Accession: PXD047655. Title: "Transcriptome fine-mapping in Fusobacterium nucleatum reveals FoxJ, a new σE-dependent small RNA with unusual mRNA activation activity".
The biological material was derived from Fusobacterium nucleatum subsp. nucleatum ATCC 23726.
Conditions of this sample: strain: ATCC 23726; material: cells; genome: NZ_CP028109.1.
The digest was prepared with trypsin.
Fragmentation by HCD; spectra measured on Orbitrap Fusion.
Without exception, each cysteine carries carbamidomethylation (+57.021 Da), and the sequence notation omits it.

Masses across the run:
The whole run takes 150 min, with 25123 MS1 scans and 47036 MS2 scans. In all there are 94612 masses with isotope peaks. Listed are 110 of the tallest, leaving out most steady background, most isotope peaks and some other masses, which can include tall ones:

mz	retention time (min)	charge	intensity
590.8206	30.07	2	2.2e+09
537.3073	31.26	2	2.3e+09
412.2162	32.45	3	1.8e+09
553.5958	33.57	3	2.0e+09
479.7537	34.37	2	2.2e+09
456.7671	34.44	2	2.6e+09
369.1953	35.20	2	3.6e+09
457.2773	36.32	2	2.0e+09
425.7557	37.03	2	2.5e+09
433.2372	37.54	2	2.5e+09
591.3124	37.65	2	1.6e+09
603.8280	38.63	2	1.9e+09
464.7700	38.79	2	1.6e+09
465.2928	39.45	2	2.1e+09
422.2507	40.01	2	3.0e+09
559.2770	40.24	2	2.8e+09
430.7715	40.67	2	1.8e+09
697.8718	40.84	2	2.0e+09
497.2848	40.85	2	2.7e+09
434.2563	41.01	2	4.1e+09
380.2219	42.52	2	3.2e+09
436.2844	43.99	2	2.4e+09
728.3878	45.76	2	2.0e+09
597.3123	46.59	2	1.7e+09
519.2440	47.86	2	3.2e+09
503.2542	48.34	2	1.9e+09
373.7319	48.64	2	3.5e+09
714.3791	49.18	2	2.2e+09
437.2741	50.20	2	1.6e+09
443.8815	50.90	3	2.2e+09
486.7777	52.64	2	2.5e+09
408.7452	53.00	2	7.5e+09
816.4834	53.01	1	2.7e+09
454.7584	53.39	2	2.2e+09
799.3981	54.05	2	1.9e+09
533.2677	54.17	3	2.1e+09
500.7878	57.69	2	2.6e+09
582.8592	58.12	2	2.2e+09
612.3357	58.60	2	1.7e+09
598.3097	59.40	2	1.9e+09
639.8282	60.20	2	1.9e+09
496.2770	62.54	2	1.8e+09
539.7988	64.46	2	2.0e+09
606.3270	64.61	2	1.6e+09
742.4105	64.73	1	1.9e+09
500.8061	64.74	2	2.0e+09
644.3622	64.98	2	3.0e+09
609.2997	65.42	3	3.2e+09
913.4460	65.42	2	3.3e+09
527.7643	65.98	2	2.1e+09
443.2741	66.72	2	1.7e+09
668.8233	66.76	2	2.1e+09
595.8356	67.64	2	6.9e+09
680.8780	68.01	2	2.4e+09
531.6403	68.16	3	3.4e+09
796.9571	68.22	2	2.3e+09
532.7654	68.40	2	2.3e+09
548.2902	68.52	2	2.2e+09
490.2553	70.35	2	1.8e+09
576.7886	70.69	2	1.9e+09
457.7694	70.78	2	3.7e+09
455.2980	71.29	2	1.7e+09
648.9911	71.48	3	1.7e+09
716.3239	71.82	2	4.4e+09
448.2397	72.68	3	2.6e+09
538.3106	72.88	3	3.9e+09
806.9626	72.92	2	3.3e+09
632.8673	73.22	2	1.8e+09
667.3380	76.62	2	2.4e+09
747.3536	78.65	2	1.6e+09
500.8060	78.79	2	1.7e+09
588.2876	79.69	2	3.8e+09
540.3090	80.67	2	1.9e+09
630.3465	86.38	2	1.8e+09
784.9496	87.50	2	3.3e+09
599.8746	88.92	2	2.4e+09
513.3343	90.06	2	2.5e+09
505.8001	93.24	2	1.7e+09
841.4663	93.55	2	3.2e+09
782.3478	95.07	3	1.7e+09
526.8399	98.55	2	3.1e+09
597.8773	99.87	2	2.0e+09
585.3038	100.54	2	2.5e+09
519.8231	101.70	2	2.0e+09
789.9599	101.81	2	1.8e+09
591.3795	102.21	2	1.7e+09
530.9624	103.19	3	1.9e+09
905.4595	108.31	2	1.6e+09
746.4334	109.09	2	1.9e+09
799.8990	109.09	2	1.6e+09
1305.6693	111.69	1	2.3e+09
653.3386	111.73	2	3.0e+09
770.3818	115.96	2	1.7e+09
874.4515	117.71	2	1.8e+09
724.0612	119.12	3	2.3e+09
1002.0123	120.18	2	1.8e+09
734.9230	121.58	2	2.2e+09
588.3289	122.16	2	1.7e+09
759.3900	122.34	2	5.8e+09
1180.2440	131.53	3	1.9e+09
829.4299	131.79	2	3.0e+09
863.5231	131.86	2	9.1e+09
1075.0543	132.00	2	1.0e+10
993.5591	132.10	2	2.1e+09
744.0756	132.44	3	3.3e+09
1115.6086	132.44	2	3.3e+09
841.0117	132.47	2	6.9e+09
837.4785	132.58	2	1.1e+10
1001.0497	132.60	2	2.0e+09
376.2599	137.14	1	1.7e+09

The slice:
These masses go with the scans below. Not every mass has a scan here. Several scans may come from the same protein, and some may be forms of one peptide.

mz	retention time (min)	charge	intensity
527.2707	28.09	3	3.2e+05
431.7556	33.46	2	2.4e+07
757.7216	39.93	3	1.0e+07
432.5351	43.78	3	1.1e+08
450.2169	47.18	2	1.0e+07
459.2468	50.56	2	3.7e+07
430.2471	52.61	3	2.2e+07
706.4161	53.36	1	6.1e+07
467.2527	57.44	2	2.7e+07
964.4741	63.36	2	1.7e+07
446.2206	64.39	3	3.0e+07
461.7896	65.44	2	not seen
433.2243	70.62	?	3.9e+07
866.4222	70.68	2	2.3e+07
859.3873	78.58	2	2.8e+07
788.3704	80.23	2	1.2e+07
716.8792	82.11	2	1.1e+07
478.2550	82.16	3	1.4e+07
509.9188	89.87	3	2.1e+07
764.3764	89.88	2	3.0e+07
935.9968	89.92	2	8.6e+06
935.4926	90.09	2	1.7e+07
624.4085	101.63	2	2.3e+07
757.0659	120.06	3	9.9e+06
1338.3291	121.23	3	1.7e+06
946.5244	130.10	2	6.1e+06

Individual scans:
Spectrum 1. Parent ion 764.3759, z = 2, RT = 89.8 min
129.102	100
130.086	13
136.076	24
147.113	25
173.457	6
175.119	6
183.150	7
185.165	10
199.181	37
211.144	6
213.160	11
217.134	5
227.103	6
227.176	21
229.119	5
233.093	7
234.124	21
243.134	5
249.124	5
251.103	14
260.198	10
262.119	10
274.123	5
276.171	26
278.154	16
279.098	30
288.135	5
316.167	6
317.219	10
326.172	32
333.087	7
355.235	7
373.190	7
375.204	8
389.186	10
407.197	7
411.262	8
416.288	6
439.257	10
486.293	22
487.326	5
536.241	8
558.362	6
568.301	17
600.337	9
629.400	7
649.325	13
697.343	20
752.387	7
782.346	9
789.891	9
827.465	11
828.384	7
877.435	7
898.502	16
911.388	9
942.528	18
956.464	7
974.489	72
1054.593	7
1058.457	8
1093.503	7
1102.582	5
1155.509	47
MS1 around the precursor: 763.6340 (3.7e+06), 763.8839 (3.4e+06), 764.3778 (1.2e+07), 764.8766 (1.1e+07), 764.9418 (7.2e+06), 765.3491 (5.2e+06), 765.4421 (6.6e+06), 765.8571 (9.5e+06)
ID: YDFKPLDLEEMK (very high, 99%)
Labelled peaks: y1+ at 147.11, y2+ at 278.15, y3+ at 407.20, y4+ at 536.24, y5+ at 649.33, y7+ at 877.44, y8+ at 974.49, y9+ at 1102.58, b2+ at 279.10, y1-H2O+ at 129.10, y1-NH3+ at 130.09, y3-H2O+ at 389.19, a2+ at 251.10, internal PLD at 326.17, internal PLDL at 439.26, internal PLDLE at 568.30, internal PLDLEE at 697.34, imm. Y at 136.08
Apparently also in the isolation window: ILQMHANNREEIEHVYCGDIAAAVGLK/4 at m/z 763.63, with b2+ at 227.18, y2+ at 260.20, y3+ at 317.22, b3+ at 355.24, y4+ at 416.29, y5+ at 487.33, y6+ at 558.36, y7+ at 629.40

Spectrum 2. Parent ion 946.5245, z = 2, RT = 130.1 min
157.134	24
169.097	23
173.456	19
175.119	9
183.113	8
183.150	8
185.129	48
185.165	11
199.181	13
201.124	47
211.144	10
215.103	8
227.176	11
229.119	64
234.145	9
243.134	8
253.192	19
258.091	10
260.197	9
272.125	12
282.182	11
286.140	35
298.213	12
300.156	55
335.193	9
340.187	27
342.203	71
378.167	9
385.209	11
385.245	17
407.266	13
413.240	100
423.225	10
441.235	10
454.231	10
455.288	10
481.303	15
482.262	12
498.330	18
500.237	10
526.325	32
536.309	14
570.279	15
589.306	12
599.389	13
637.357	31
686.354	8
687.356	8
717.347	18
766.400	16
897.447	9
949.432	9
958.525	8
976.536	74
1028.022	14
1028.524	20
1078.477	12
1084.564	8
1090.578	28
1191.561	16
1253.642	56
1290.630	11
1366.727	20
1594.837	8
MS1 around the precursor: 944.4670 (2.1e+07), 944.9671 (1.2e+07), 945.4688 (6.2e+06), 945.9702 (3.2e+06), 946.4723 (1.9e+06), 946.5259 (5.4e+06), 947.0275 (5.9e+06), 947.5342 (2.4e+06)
ID: IAIDLIYNPLETEFLK (very high, 99%)
Labelled peaks: y2+ at 260.20, y3+ at 407.27, y4+ at 536.31, y5+ at 637.36, y6+ at 766.40, y8+ at 976.54, y9+ at 1090.58, y10+ at 1253.64, y11+ at 1366.73, y13+ at 1594.84, b2+ at 185.13, b3+ at 298.21, b4+ at 413.24, b5+ at 526.33, y8-H2O+ at 958.53, a2+ at 157.13, a4+ at 385.25, a5+ at 498.33, internal AID at 300.16, internal PLE at 340.19, internal IDL at 342.20, internal TEF at 378.17, internal PLET at 441.24, internal NPLE at 454.23, internal IDLI at 455.29, internal PLETE at 570.28, internal PLETEF at 717.35

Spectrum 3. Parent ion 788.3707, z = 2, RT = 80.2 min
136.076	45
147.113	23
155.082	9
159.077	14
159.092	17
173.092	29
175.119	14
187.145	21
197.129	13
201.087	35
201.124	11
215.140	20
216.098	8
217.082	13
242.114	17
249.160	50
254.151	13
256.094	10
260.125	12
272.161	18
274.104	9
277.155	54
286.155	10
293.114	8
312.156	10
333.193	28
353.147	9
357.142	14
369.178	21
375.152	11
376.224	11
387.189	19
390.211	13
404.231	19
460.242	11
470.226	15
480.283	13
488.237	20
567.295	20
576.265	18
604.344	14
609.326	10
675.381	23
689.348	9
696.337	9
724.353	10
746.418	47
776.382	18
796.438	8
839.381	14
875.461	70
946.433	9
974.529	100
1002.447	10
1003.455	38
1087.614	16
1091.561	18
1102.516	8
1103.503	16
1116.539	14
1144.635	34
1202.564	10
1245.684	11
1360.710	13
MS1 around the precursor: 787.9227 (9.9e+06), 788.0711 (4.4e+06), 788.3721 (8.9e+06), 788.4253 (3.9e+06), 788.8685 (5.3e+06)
ID: AETGTLGSYEYAWK (very high, 99%)
Labelled peaks: y1+ at 147.11, y2+ at 333.19, y3+ at 404.23, y4+ at 567.30, y5+ at 696.34, y7+ at 946.43, y8+ at 1003.46, y9+ at 1116.54, b2+ at 201.09, a2+ at 173.09, internal TGT-H2O at 242.11, internal GTL-H2O at 254.15, internal TGT at 260.13, internal GTL at 272.16, imm. Y at 136.08, imm. W at 159.09
Apparently also in the isolation window: ITDTGIVEAATLSQR/2 at m/z 787.92, with y1+ at 175.12, b2+ at 215.14, y3+ at 390.21, b5+ at 488.24, y5+ at 604.34, y6+ at 675.38, y7+ at 746.42, y8+ at 875.46, y9+ at 974.53, y10+ at 1087.61, y11+ at 1144.64, y12+ at 1245.68, y13+ at 1360.71

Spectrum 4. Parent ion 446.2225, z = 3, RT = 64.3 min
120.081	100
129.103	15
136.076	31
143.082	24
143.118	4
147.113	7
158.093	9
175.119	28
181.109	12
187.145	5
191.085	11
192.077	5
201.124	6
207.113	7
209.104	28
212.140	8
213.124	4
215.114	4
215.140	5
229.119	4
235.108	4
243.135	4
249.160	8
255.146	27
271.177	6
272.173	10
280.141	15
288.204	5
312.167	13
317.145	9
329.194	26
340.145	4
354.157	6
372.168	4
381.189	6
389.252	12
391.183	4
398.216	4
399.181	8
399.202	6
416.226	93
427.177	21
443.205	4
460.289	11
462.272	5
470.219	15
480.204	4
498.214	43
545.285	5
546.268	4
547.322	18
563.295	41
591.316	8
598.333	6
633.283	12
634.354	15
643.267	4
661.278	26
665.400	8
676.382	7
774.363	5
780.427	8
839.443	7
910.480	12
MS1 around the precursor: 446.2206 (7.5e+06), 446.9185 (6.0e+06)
ID: SMAHAYLFSGPR (very high, 99%)
Labelled peaks: y1+ at 175.12, y2+ at 272.17, y3+ at 329.19, y4+ at 416.23, y5+ at 563.30, y6+ at 676.38, y7+ at 839.44, y8+ at 910.48, b4+ at 427.18, b5+ at 498.21, b6+ at 661.28, b7+ at 774.36, y1-NH3+ at 158.09, y2-NH3+ at 255.15, y3-NH3+ at 312.17, y4-H2O+ at 398.22, y4-NH3+ at 399.20, y5-H2O+ at 545.29, y5-NH3+ at 546.27, b5-H2O+ at 480.20, b6-H2O+ at 643.27, a2+ at 191.09, a4+ at 399.18, a5+ at 470.22, a6+ at 633.28, internal AH-CO at 181.11, internal AY-CO at 207.11, internal AH at 209.10, internal AY at 235.11, internal AHA at 280.14, internal MAH at 340.15, internal HAY at 372.17, internal AHAY at 443.21, imm. F at 120.08, imm. Y at 136.08
Apparently also in the isolation window: KYGIELSSATIR/3 at m/z 446.59, with y2+ at 288.20, y3+ at 389.25, y4+ at 460.29, b4+ at 462.27, y5+ at 547.32, b5+ at 591.32, y6+ at 634.35

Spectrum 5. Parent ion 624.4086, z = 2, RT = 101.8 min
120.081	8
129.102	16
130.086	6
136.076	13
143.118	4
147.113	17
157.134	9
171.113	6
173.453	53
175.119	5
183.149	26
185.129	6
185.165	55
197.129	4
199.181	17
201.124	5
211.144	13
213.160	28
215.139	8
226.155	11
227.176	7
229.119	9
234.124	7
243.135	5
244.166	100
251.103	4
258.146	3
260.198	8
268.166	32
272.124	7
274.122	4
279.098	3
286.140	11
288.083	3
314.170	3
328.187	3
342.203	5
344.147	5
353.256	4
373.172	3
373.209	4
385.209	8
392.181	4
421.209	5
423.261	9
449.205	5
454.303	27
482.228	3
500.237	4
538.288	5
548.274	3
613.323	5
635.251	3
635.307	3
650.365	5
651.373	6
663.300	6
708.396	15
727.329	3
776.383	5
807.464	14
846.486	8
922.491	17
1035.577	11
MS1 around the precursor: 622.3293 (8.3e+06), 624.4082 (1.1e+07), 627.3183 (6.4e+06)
ID: unknown
Several fragments fit a peptide of similar m/z: VLIDVGLDYIK/2 at m/z 624.37, with y1+ at 147.11, b2+ at 213.16, y2+ at 260.20, y3+ at 423.26, y4+ at 538.29, y5+ at 651.37, y6+ at 708.40, y7+ at 807.46, y8+ at 922.49, y9+ at 1035.58

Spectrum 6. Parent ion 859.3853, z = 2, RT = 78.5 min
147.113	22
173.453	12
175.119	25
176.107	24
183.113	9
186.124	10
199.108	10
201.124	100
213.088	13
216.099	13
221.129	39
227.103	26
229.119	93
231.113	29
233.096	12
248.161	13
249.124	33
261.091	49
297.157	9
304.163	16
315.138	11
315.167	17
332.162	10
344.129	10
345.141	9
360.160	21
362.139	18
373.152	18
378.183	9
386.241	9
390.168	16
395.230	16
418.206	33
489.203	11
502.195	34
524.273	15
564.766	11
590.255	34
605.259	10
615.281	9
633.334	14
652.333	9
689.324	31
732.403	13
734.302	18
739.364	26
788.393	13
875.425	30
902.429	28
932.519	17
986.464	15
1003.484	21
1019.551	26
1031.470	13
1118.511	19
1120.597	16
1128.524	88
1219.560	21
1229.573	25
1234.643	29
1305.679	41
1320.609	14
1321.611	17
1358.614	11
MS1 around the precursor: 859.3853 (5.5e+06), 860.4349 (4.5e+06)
ID: DLMETPEYSQEFTK (very high, 99%)
Labelled peaks: y1+ at 147.11, y2+ at 248.16, y3+ at 395.23, y4+ at 524.27, y5+ at 652.33, y6+ at 739.36, y7+ at 902.43, y8+ at 1031.47, y9+ at 1128.52, y9++ at 564.77, y10+ at 1229.57, y11+ at 1358.61, b2+ at 229.12, b3+ at 360.16, b4+ at 489.20, b5+ at 590.26, a2+ at 201.12, a3+ at 332.16, internal MET-H2O at 344.13, internal SQE at 345.14, internal MET at 362.14, internal PEY at 390.17, internal PEYSQ at 605.26, internal PEYSQE at 734.30

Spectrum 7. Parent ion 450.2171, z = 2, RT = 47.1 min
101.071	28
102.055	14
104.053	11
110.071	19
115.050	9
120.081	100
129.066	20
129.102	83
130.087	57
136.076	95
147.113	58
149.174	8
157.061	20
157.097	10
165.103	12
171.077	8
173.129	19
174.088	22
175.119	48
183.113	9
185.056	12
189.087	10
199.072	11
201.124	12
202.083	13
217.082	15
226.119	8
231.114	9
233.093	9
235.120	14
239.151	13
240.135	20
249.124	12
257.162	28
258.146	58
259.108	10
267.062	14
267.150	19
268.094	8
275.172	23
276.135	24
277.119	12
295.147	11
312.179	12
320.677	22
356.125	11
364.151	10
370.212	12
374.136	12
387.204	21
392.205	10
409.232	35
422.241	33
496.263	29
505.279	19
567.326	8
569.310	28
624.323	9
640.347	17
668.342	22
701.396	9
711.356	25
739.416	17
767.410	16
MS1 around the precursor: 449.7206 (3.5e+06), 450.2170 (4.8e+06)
ID: NSEFFQK (very high, 99%)
Labelled peaks: y1+ at 147.11, y2+ at 275.17, y3+ at 422.24, y4+ at 569.31, b2+ at 202.08, y1-H2O+ at 129.10, y1-NH3+ at 130.09, y2-H2O+ at 257.16, y2-NH3+ at 258.15, b2-NH3+ at 185.06, a2+ at 174.09, internal SEF at 364.15, imm. Q at 101.07, imm. E at 102.06, imm. F at 120.08

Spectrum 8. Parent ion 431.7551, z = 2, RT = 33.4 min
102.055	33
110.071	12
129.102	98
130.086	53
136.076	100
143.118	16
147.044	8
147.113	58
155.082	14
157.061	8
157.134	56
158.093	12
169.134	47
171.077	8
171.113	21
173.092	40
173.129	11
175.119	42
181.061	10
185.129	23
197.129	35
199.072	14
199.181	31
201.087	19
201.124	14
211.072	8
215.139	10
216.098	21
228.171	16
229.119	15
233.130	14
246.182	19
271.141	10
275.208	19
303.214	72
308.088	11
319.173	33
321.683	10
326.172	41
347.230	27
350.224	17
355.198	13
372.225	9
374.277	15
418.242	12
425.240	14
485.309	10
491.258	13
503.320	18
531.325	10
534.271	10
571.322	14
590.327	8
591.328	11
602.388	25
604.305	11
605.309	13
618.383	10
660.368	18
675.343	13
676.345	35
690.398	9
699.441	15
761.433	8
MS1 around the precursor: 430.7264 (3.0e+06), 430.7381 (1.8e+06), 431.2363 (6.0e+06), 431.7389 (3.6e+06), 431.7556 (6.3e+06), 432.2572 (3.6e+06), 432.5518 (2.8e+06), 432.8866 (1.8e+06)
ID: YPVEVKK (very high, 99%)
Labelled peaks: y1+ at 147.11, y2+ at 275.21, y3+ at 374.28, y4+ at 503.32, y5+ at 602.39, y6+ at 699.44, y6++ at 350.22, y1-H2O+ at 129.10, y1-NH3+ at 130.09, y4-H2O+ at 485.31, a2+ at 233.13, internal PVE at 326.17, internal PVEV at 425.24, imm. E at 102.06, imm. Y at 136.08

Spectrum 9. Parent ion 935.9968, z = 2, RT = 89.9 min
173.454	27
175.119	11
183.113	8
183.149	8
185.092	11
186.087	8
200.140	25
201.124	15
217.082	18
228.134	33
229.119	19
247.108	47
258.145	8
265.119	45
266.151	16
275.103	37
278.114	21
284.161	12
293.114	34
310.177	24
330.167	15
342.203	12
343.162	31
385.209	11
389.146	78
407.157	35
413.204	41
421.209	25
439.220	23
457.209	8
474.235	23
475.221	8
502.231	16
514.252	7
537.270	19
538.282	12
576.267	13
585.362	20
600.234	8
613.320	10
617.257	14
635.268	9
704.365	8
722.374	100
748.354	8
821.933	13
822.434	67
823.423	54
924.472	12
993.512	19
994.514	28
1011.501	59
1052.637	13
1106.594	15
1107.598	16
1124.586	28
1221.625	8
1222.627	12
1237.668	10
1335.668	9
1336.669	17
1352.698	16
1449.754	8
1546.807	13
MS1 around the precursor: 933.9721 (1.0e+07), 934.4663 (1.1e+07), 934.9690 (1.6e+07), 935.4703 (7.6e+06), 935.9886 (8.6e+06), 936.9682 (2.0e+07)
ID: LNPPLNDLGISQAYQAR at M+1 (moderate, 65%); or LNPPLN(deam)DLGISQAYQAR (very low, 20%); or LN(deam)PPLNDLGISQAYQAR (very low, 5%)
The 1 Da shift has two readings: isotope or deamidation.
Labelled peaks under the best match: y1+ at 175.12, y9+ at 993.51, y10+ at 1106.59, y11+ at 1221.63, y12+ at 1335.67, y15++ at 821.93, b2+ at 228.13, a2+ at 200.14, y15++ isotope at 822.43, y9+ isotope at 994.51, y10+ isotope at 1107.60, y11+ isotope at 1222.63, y12+ isotope at 1336.67

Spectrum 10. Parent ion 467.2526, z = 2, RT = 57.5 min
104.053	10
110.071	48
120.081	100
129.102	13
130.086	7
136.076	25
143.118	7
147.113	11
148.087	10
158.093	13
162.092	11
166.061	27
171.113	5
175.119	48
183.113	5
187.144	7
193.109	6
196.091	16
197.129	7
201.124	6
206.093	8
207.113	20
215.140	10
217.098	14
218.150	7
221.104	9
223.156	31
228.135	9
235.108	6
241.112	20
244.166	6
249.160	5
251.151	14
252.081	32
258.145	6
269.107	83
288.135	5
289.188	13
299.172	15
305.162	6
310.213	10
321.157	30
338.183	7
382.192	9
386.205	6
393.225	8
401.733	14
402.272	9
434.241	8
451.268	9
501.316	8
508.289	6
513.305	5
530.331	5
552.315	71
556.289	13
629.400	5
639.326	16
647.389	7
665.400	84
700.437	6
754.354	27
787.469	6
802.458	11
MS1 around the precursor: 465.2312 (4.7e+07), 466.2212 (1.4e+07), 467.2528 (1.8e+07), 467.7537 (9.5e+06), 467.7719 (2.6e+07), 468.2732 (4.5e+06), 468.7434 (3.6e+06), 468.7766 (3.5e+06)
ID: MHITLYR (very high, 99%)
Labelled peaks: y1+ at 175.12, y2+ at 338.18, y3+ at 451.27, y4+ at 552.32, y5+ at 665.40, y6+ at 802.46, y6++ at 401.73, b2+ at 269.11, b3+ at 382.19, y1-NH3+ at 158.09, y2-NH3+ at 321.16, y3-NH3+ at 434.24, y5-H2O+ at 647.39, a2+ at 241.11, internal IT-CO at 187.14, internal IT-H2O at 197.13, internal IT at 215.14, internal HI-CO at 223.16, internal HI at 251.15, imm. M at 104.05, imm. H at 110.07, imm. Y at 136.08
Apparently also in the isolation window: FSAVQIAAK/2 at m/z 467.77, with y1+ at 147.11, y2+ at 218.15, b2+ at 235.11, y3+ at 289.19, y4+ at 402.27, y5+ at 530.33, y6+ at 629.40, y7+ at 700.44, y8+ at 787.47

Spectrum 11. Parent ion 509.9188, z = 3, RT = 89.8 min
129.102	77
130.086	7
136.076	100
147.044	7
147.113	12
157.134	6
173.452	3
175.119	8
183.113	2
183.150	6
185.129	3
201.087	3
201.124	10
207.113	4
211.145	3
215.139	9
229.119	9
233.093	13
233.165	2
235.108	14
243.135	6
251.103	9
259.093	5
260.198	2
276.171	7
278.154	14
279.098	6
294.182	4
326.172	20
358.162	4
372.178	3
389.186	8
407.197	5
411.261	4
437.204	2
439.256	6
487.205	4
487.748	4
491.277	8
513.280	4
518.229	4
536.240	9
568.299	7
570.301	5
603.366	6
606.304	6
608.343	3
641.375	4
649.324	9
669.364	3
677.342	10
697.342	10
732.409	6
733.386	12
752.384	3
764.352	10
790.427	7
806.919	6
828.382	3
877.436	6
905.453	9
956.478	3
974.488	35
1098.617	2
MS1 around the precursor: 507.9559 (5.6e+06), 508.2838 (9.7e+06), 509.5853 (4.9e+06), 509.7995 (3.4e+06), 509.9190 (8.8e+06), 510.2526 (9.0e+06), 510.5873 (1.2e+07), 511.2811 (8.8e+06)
The same neutral mass as scan 1, at another charge and at about the same time. Recurring here: that scan's b2+, y1+, y2+, y3+, y4+, y5+, y7+ and y8+.
ID: YDFKPLDLEEMK (very high, 99%)
Labelled peaks: y1+ at 147.11, y2+ at 278.15, y3+ at 407.20, y4+ at 536.24, y5+ at 649.32, y6+ at 764.35, y7+ at 877.44, y8+ at 974.49, y8++ at 487.75, b2+ at 279.10, y1-H2O+ at 129.10, y1-NH3+ at 130.09, y3-H2O+ at 389.19, y4-H2O+ at 518.23, y8-H2O+ at 956.48, a2+ at 251.10, internal PL-CO at 183.15, internal LD-CO at 201.12, internal PL at 211.15, internal LE-CO at 215.14, internal LD at 229.12, internal LE at 243.14, internal EE at 259.09, internal FK at 276.17, internal PLD at 326.17, internal DLE at 358.16, internal LEE at 372.18, internal PLDL at 439.26, internal DLEE at 487.21, internal PLDLE at 568.30, internal PLDLEE at 697.34, imm. Y at 136.08

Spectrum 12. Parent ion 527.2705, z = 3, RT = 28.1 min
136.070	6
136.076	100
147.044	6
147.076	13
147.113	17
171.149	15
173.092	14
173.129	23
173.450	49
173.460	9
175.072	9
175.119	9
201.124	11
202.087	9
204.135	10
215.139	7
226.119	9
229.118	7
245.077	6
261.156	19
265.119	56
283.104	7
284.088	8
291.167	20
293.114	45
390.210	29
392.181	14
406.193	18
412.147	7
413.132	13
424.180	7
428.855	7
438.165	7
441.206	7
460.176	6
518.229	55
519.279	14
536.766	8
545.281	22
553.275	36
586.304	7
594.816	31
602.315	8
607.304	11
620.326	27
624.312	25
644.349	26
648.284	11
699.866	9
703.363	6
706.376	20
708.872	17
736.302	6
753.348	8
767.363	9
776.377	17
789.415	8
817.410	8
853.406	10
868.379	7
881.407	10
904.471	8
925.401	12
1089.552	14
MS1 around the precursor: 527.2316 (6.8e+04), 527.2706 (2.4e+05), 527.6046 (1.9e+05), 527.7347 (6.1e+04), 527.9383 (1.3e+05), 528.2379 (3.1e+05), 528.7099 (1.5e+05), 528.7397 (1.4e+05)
ID: YEVVGQKKEEENK (very high, 99%)
Labelled peaks: y1+ at 147.11, y2+ at 261.16, y5+ at 648.28, y6+ at 776.38, y7+ at 904.47, y9+ at 1089.55, y9++ at 545.28, y10++ at 594.82, y11++ at 644.35, y12++ at 708.87, b2+ at 293.11, b3+ at 392.18, y9-NH3++ at 536.77, y10-NH3++ at 586.30, y12-H2O++ at 699.87, a2+ at 265.12, internal EV-CO at 201.12, internal EV at 229.12, imm. Y at 136.08
Apparently also in the isolation window: SSNM(ox)TLDSGK/2 at m/z 528.24, with b2+ at 175.07, y2+ at 204.14, y3+ at 291.17, y4+ at 406.19, y5+ at 519.28, y6+ at 620.33, y7+ at 767.36, y8+ at 881.41

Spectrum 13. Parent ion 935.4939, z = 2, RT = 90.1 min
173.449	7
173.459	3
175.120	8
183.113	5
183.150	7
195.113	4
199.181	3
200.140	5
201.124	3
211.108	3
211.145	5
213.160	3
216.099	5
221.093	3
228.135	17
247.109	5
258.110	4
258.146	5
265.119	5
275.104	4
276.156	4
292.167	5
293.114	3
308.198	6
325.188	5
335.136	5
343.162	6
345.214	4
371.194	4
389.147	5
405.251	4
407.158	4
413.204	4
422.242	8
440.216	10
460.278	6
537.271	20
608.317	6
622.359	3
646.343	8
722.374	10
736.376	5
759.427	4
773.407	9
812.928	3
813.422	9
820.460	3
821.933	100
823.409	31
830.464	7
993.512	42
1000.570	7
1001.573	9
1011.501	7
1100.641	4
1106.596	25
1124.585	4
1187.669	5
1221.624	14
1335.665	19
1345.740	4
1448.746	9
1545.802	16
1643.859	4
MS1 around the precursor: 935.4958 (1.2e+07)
ID: LNPPLNDLGISQAYQAR (very high, 99%)
Labelled peaks: y1+ at 175.12, y5+ at 608.32, y6+ at 736.38, y7+ at 823.41, y9+ at 993.51, y10+ at 1106.60, y11+ at 1221.62, y12+ at 1335.67, y13+ at 1448.75, y14+ at 1545.80, y14++ at 773.41, y15++ at 821.93, b2+ at 228.14, b3+ at 325.19, b4+ at 422.24, y15-H2O++ at 812.93, y15-NH3++ at 813.42, b2-NH3+ at 211.11, a2+ at 200.14, internal IS-H2O at 183.11, internal PL-CO at 183.15, internal PP at 195.11, internal IS at 201.12, internal PL at 211.15, internal SQ at 216.10, internal GIS at 258.15, internal PPL at 308.20, internal LND at 343.16, internal PLND at 440.22, internal PPLND at 537.27
Apparently also in the isolation window: YGNTSSASVGIALGEAIEK/2 at m/z 933.97, with b2+ at 221.09, y2+ at 276.16, b3+ at 335.14, y4+ at 460.28, y6+ at 646.34, y7+ at 759.43, y8+ at 830.46, y10+ at 1000.57

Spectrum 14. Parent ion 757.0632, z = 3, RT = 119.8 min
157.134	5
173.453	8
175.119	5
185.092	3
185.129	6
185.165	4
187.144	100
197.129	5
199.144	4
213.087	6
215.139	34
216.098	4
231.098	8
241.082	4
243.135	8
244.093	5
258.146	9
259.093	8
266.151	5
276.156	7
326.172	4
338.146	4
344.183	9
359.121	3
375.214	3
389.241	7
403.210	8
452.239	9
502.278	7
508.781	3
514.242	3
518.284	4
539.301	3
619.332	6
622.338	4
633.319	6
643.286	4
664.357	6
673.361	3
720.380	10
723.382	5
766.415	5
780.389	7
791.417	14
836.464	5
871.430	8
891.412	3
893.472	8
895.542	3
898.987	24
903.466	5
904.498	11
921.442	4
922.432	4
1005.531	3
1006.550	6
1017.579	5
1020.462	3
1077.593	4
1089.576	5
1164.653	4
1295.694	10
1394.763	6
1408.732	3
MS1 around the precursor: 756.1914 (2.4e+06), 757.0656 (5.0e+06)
ID: TLEEPPAHVMFILATTELEK (very high, 99%)
Labelled peaks: y2+ at 276.16, y3+ at 389.24, y4+ at 518.28, y5+ at 619.33, y6+ at 720.38, y7+ at 791.42, y8+ at 904.50, y9+ at 1017.58, y10+ at 1164.65, y11+ at 1295.69, y12+ at 1394.76, y13++ at 766.42, y16++ at 898.99, y19+++ at 723.38, b2+ at 215.14, b3+ at 344.18, y2-H2O+ at 258.15, b2-H2O+ at 197.13, b3-H2O+ at 326.17, a2+ at 187.14, internal LA-CO at 157.13, internal LA at 185.13, internal TE-H2O at 213.09, internal TE at 231.10, internal EE-H2O at 241.08, internal LE at 243.14, internal EE at 259.09, internal PPA at 266.15, internal PPAH at 403.21, internal PPAHV at 502.28, internal PPAHVM at 633.32

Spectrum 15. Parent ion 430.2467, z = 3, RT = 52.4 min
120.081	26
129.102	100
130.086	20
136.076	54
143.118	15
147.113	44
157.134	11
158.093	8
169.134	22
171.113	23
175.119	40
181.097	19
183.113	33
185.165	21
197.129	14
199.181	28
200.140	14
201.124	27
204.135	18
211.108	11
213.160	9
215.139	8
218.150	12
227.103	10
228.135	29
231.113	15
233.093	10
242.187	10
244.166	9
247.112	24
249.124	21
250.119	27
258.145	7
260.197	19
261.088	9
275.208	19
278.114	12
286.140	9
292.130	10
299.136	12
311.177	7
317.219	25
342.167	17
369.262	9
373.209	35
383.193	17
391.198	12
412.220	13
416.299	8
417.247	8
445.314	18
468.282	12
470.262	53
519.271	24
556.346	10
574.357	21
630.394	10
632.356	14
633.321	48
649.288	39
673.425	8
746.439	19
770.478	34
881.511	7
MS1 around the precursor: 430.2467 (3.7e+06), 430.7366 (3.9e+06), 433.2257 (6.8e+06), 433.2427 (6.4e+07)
ID: INYQPVEGLKK (very high, 99%)
Labelled peaks: y1+ at 147.11, y2+ at 275.21, y4+ at 445.31, y5+ at 574.36, y6+ at 673.43, y7+ at 770.48, b2+ at 228.14, b3+ at 391.20, y1-H2O+ at 129.10, y1-NH3+ at 130.09, y5-H2O+ at 556.35, y8-NH3+ at 881.51, b2-NH3+ at 211.11, a2+ at 200.14, internal VEG at 286.14, internal PVEG at 383.19, imm. Y at 136.08

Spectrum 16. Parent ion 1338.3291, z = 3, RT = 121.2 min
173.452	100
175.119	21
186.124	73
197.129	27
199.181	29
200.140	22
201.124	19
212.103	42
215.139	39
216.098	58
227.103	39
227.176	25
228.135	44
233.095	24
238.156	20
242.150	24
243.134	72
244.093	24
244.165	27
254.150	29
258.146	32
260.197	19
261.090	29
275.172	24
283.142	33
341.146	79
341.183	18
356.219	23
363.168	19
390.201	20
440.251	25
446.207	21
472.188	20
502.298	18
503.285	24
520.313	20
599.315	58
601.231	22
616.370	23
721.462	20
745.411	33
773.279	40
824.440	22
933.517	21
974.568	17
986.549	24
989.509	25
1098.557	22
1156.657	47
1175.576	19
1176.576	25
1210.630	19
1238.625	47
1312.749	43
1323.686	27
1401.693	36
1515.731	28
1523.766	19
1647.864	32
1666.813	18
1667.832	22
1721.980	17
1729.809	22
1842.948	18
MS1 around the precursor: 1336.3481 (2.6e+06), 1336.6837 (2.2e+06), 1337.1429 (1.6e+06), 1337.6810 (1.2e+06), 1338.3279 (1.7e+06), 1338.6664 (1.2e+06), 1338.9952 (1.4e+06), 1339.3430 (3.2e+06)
ID: IEFPENMEGDIIINTTPVGMYPNIHDNLVNEEILK at M+1 (low, 45%); or IEFPEN(deam)MEGDIIINTTPVGMYPNIHDNLVNEEILK (very low, 5%); or IEFPENMEGDIIIN(deam)TTPVGMYPNIHDNLVNEEILK (very low, 5%)
The 1 Da shift has two readings: isotope or deamidation.
Labelled peaks under the best match: y2+ at 260.20, y6+ at 745.41, y11+ at 1323.69, y14+ at 1647.86, y14++ at 824.44, b2+ at 243.13, b3+ at 390.20, a2+ at 215.14

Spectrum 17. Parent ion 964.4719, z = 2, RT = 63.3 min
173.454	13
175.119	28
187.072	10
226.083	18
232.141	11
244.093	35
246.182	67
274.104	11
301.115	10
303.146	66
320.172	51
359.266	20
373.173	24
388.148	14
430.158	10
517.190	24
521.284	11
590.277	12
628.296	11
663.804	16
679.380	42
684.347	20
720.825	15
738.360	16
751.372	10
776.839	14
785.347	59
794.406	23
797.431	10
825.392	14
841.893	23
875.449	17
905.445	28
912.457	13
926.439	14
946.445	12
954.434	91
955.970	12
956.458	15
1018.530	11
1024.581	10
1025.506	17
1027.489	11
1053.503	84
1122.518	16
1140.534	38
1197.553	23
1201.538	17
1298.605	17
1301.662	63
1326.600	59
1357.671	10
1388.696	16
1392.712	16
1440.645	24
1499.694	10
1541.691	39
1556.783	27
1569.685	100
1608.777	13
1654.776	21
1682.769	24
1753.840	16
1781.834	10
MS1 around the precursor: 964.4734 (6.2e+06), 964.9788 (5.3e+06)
ID: YRPSSFSEVSGENEIVK (very high, 99%)
Labelled peaks: y2+ at 246.18, y3+ at 359.27, y8+ at 875.45, y15+ at 1608.78, b2+ at 320.17, b6+ at 738.36, b7+ at 825.39, b8+ at 954.43, b9+ at 1053.50, b10+ at 1140.53, b11+ at 1197.55, b12+ at 1326.60, b12++ at 663.80, b13+ at 1440.65, b13++ at 720.83, b14+ at 1569.69, b14++ at 785.35, b15+ at 1682.77, b15++ at 841.89, b16+ at 1781.83, b2-NH3+ at 303.15, b10-H2O+ at 1122.52, b11-H2O++ at 590.28, b14-NH3++ at 776.84, a8+ at 926.44, a9+ at 1025.51, a12+ at 1298.61, a14+ at 1541.69, a15+ at 1654.78, a16+ at 1753.84, prec-NH3++ at 955.97, internal GE at 187.07, internal EN-H2O at 226.08, internal EN at 244.09, internal SGE at 274.10, internal GEN at 301.12, internal EVSG at 373.17, internal SGEN at 388.15, internal GENE at 430.16

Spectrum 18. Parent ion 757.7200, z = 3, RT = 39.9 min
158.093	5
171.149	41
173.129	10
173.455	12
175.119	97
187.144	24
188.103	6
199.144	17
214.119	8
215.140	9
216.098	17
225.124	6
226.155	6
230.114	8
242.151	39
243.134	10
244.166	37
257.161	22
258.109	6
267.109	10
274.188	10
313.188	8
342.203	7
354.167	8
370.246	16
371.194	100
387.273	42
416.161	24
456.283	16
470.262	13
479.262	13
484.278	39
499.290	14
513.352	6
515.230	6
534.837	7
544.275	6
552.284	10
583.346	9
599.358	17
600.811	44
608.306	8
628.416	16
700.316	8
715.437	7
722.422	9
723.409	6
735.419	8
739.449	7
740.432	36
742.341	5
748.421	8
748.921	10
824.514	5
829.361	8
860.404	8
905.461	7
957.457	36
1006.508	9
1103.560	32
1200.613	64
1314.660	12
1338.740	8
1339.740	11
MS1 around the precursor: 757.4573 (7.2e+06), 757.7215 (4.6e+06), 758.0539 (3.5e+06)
ID: VVNTTQTNVNPPTSSTEEKPK (high, 90%)
Labelled peaks: y2+ at 244.17, y8+ at 905.46, y9+ at 1006.51, y10+ at 1103.56, y10++ at 552.28, y11+ at 1200.61, y11++ at 600.81, y12+ at 1314.66, b2+ at 199.14, b3+ at 313.19, y2-H2O+ at 226.16, y4-NH3+ at 484.28, y4-H2O++ at 242.15, a2+ at 171.15

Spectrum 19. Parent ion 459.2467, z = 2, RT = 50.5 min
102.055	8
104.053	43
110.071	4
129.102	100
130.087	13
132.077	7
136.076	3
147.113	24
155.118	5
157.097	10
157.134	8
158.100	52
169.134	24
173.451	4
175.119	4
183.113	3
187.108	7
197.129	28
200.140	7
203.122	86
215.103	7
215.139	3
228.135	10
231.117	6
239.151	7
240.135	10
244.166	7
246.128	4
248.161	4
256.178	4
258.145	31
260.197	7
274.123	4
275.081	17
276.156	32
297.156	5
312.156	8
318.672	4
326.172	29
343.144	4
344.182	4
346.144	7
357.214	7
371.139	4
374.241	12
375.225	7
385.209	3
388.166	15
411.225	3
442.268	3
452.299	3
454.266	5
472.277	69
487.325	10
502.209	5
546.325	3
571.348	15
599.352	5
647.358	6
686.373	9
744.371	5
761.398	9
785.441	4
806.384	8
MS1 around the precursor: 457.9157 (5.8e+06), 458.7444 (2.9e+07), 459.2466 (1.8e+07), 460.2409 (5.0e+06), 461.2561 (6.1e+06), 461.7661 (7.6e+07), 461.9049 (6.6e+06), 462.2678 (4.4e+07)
ID: GVNCLNLK (very high, 98%)
Labelled peaks: y1+ at 147.11, y2+ at 260.20, y3+ at 374.24, y4+ at 487.33, y4++ at 244.17, y5+ at 647.36, y6+ at 761.40, b2+ at 157.10, y1-NH3+ at 130.09, y3-NH3+ at 357.21, y6-NH3+ at 744.37, a2+ at 129.10, internal NCL at 388.17, internal NCLN at 502.21
Apparently also in the isolation window: MVDVPVEK/2 at m/z 458.74, with b2+ at 231.12, y2+ at 276.16, b3+ at 346.14, y3+ at 375.23, y4+ at 472.28, y5+ at 571.35, y6+ at 686.37, y7+ at 785.44

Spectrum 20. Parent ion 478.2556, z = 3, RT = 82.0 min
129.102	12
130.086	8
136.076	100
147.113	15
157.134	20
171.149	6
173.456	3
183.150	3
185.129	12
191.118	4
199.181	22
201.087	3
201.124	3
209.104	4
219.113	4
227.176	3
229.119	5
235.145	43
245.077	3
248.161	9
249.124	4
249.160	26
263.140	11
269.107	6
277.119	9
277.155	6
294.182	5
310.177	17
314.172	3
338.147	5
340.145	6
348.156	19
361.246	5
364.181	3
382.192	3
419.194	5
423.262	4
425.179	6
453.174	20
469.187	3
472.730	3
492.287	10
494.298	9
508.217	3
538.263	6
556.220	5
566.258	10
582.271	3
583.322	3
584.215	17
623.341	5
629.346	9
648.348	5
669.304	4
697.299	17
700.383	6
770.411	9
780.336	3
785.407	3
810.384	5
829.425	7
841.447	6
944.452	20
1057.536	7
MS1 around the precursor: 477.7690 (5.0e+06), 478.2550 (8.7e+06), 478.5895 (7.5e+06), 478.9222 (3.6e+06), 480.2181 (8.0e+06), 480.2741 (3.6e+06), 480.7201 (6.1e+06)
ID: VYIIDEAHMLTK (very high, 99%)
Labelled peaks: y1+ at 147.11, y2+ at 248.16, y3+ at 361.25, y4+ at 492.29, y5+ at 629.35, y6+ at 700.38, y7+ at 829.43, y8+ at 944.45, y8++ at 472.73, y9+ at 1057.54, b2+ at 263.14, y1-H2O+ at 129.10, y1-NH3+ at 130.09, a2+ at 235.15, internal II-CO at 199.18, internal EA at 201.09, internal ID-CO at 201.12, internal AH at 209.10, internal II at 227.18, internal ID at 229.12, internal DE at 245.08, internal YI-CO at 249.16, internal HM at 269.11, internal YI at 277.16, internal EAH at 338.15, internal AHM at 340.15, internal HML at 382.19, internal DEAH at 453.17, internal EAHM at 469.19, imm. Y at 136.08
Apparently also in the isolation window: LAFEALYK/2 at m/z 477.77, with b2+ at 185.13, y2+ at 310.18, y3+ at 423.26, y4+ at 494.30, y5+ at 623.34, y6+ at 770.41, y7+ at 841.45

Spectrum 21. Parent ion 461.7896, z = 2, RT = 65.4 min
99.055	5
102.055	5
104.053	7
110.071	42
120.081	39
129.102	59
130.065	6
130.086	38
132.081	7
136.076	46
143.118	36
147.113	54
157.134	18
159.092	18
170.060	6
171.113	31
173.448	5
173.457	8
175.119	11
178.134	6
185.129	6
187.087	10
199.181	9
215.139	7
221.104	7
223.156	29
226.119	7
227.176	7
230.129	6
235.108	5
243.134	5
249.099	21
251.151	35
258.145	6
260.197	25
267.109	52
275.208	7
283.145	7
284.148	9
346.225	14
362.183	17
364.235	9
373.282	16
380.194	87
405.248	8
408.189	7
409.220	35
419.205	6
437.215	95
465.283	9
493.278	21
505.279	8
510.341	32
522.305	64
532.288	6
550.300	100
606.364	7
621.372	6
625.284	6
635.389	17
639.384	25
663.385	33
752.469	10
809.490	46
ID: LGLEHILK (very high, 99%)
Labelled peaks: y1+ at 147.11, y2+ at 260.20, y3+ at 373.28, y4+ at 510.34, y5+ at 639.38, y6+ at 752.47, y7+ at 809.49, y7++ at 405.25, b2+ at 171.11, b5+ at 550.30, b6+ at 663.39, y1-H2O+ at 129.10, y1-NH3+ at 130.09, y5-H2O+ at 621.37, b5-H2O+ at 532.29, a2+ at 143.12, a5+ at 522.31, a6+ at 635.39, internal LEH-H2O at 362.18, internal HIL at 364.24, internal LEH at 380.19, internal GLEH at 437.22, internal LEHI at 493.28, imm. E at 102.06, imm. H at 110.07

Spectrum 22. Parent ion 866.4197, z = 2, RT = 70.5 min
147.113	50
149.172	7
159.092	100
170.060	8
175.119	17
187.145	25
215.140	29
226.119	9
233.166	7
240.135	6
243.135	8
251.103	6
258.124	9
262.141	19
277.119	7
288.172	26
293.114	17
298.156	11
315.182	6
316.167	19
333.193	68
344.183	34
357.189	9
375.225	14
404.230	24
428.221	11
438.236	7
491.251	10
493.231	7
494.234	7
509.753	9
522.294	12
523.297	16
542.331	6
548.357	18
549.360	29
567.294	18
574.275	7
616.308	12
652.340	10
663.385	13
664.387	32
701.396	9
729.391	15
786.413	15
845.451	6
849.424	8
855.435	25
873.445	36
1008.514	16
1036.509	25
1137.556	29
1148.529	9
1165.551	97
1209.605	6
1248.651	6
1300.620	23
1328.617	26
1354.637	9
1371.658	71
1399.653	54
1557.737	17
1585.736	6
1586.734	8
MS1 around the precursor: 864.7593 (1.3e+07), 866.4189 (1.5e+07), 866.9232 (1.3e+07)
Relative to scan 3, the neutral mass is about 156.10 Da heavier. Recurring here: that scan's y1+, y2+, y3+ and y4+. Shifted by that mass: that scan's b2+ to 357.19 (b3+ here).
ID: RAETGTLGSYEYAWK (very high, 99%)
Labelled peaks: y1+ at 147.11, y2+ at 333.19, y3+ at 404.23, y4+ at 567.29, b3+ at 357.19, b6+ at 616.31, b7+ at 729.39, b8+ at 786.41, b9+ at 873.45, b10+ at 1036.51, b11+ at 1165.55, b12+ at 1328.62, b13+ at 1399.65, b14+ at 1585.74, y2-H2O+ at 315.18, y2-NH3+ at 316.17, y8-H2O++ at 493.23, y14-H2O+ at 1557.74, b9-H2O+ at 855.44, b9-H2O++ at 428.22, b10-H2O++ at 509.75, b11-NH3+ at 1148.53, b11-H2O++ at 574.28, a7+ at 701.40, a9+ at 845.45, a10+ at 1008.51, a11+ at 1137.56, a12+ at 1300.62, a13+ at 1371.66, internal TL-CO at 187.15, internal TL at 215.14, internal SY at 251.10, internal AW at 258.12, internal YE at 293.11, imm. W at 159.09, b14+ isotope at 1586.73

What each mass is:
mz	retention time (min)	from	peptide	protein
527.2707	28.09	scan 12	YEVVGQKKEEENK	dnaX
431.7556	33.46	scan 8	YPVEVKK	Phosphoglycerate mutase family protein (D5REF2)
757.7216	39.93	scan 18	VVNTTQTNVNPPTSSTEEKPK	dnaX
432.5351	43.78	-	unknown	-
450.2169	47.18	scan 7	NSEFFQK	dnaX
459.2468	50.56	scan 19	GVNCLNLK	dnaX
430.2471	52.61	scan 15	INYQPVEGLKK	dnaX
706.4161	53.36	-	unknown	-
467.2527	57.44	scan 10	MHITLYR	dnaX
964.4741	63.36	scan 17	YRPSSFSEVSGENEIVK	dnaX
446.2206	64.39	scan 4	SMAHAYLFSGPR	dnaX
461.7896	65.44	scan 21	LGLEHILK	dnaX
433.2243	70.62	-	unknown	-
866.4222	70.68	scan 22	RAETGTLGSYEYAWK	Sodium:neurotransmitter symporter family protein (D5RDF6)
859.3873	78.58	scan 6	DLMETPEYSQEFTK	dnaX
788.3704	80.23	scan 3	AETGTLGSYEYAWK	Sodium:neurotransmitter symporter family protein (D5RDF6)
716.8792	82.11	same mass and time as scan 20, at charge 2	VYIIDEAHMLTK	dnaX
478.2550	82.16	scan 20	VYIIDEAHMLTK	dnaX
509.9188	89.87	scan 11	YDFKPLDLEEMK	dnaX
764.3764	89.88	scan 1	YDFKPLDLEEMK	dnaX
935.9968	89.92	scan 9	LNPPLNDLGISQAYQAR at M+1 (uncertain)	Phosphoglycerate mutase family protein (D5REF2)
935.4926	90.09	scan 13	LNPPLNDLGISQAYQAR	Phosphoglycerate mutase family protein (D5REF2)
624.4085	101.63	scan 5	unknown	-
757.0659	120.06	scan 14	TLEEPPAHVMFILATTELEK	dnaX
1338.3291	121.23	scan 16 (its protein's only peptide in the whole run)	IEFPENMEGDIIINTTPVGMYPNIHDNLVNEEILK at M+1 (only a guess)	aroE, if the peptide is right (rests on one peptide)
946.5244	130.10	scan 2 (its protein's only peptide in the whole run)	IAIDLIYNPLETEFLK	aroE (rests on one peptide)

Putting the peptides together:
- Scans 1, 4, 6, 7, 10, 11, 12, 14, 15, 17, 18, 19, 20 and 21: 13 peptides of DNA polymerase III subunit gamma/tau (dnaX, D5RCU7). These scans cover residues 1-7, 9-25, 35-46, 60-67, 111-133, 142-161, 173-192, 346-366, 428-441 and 456-475 of its 484 residues.
- Scans 3 and 22: 2 peptides of Sodium:neurotransmitter symporter family protein (HMPREF0397_1241, D5RDF6). These scans cover residues 68-82 of its 438 residues.
- Scans 8, 9 and 13: 2 peptides of Phosphoglycerate mutase family protein (HMPREF0397_1587, D5REF2). These scans cover residues 24-40 and 99-105 of its 191 residues.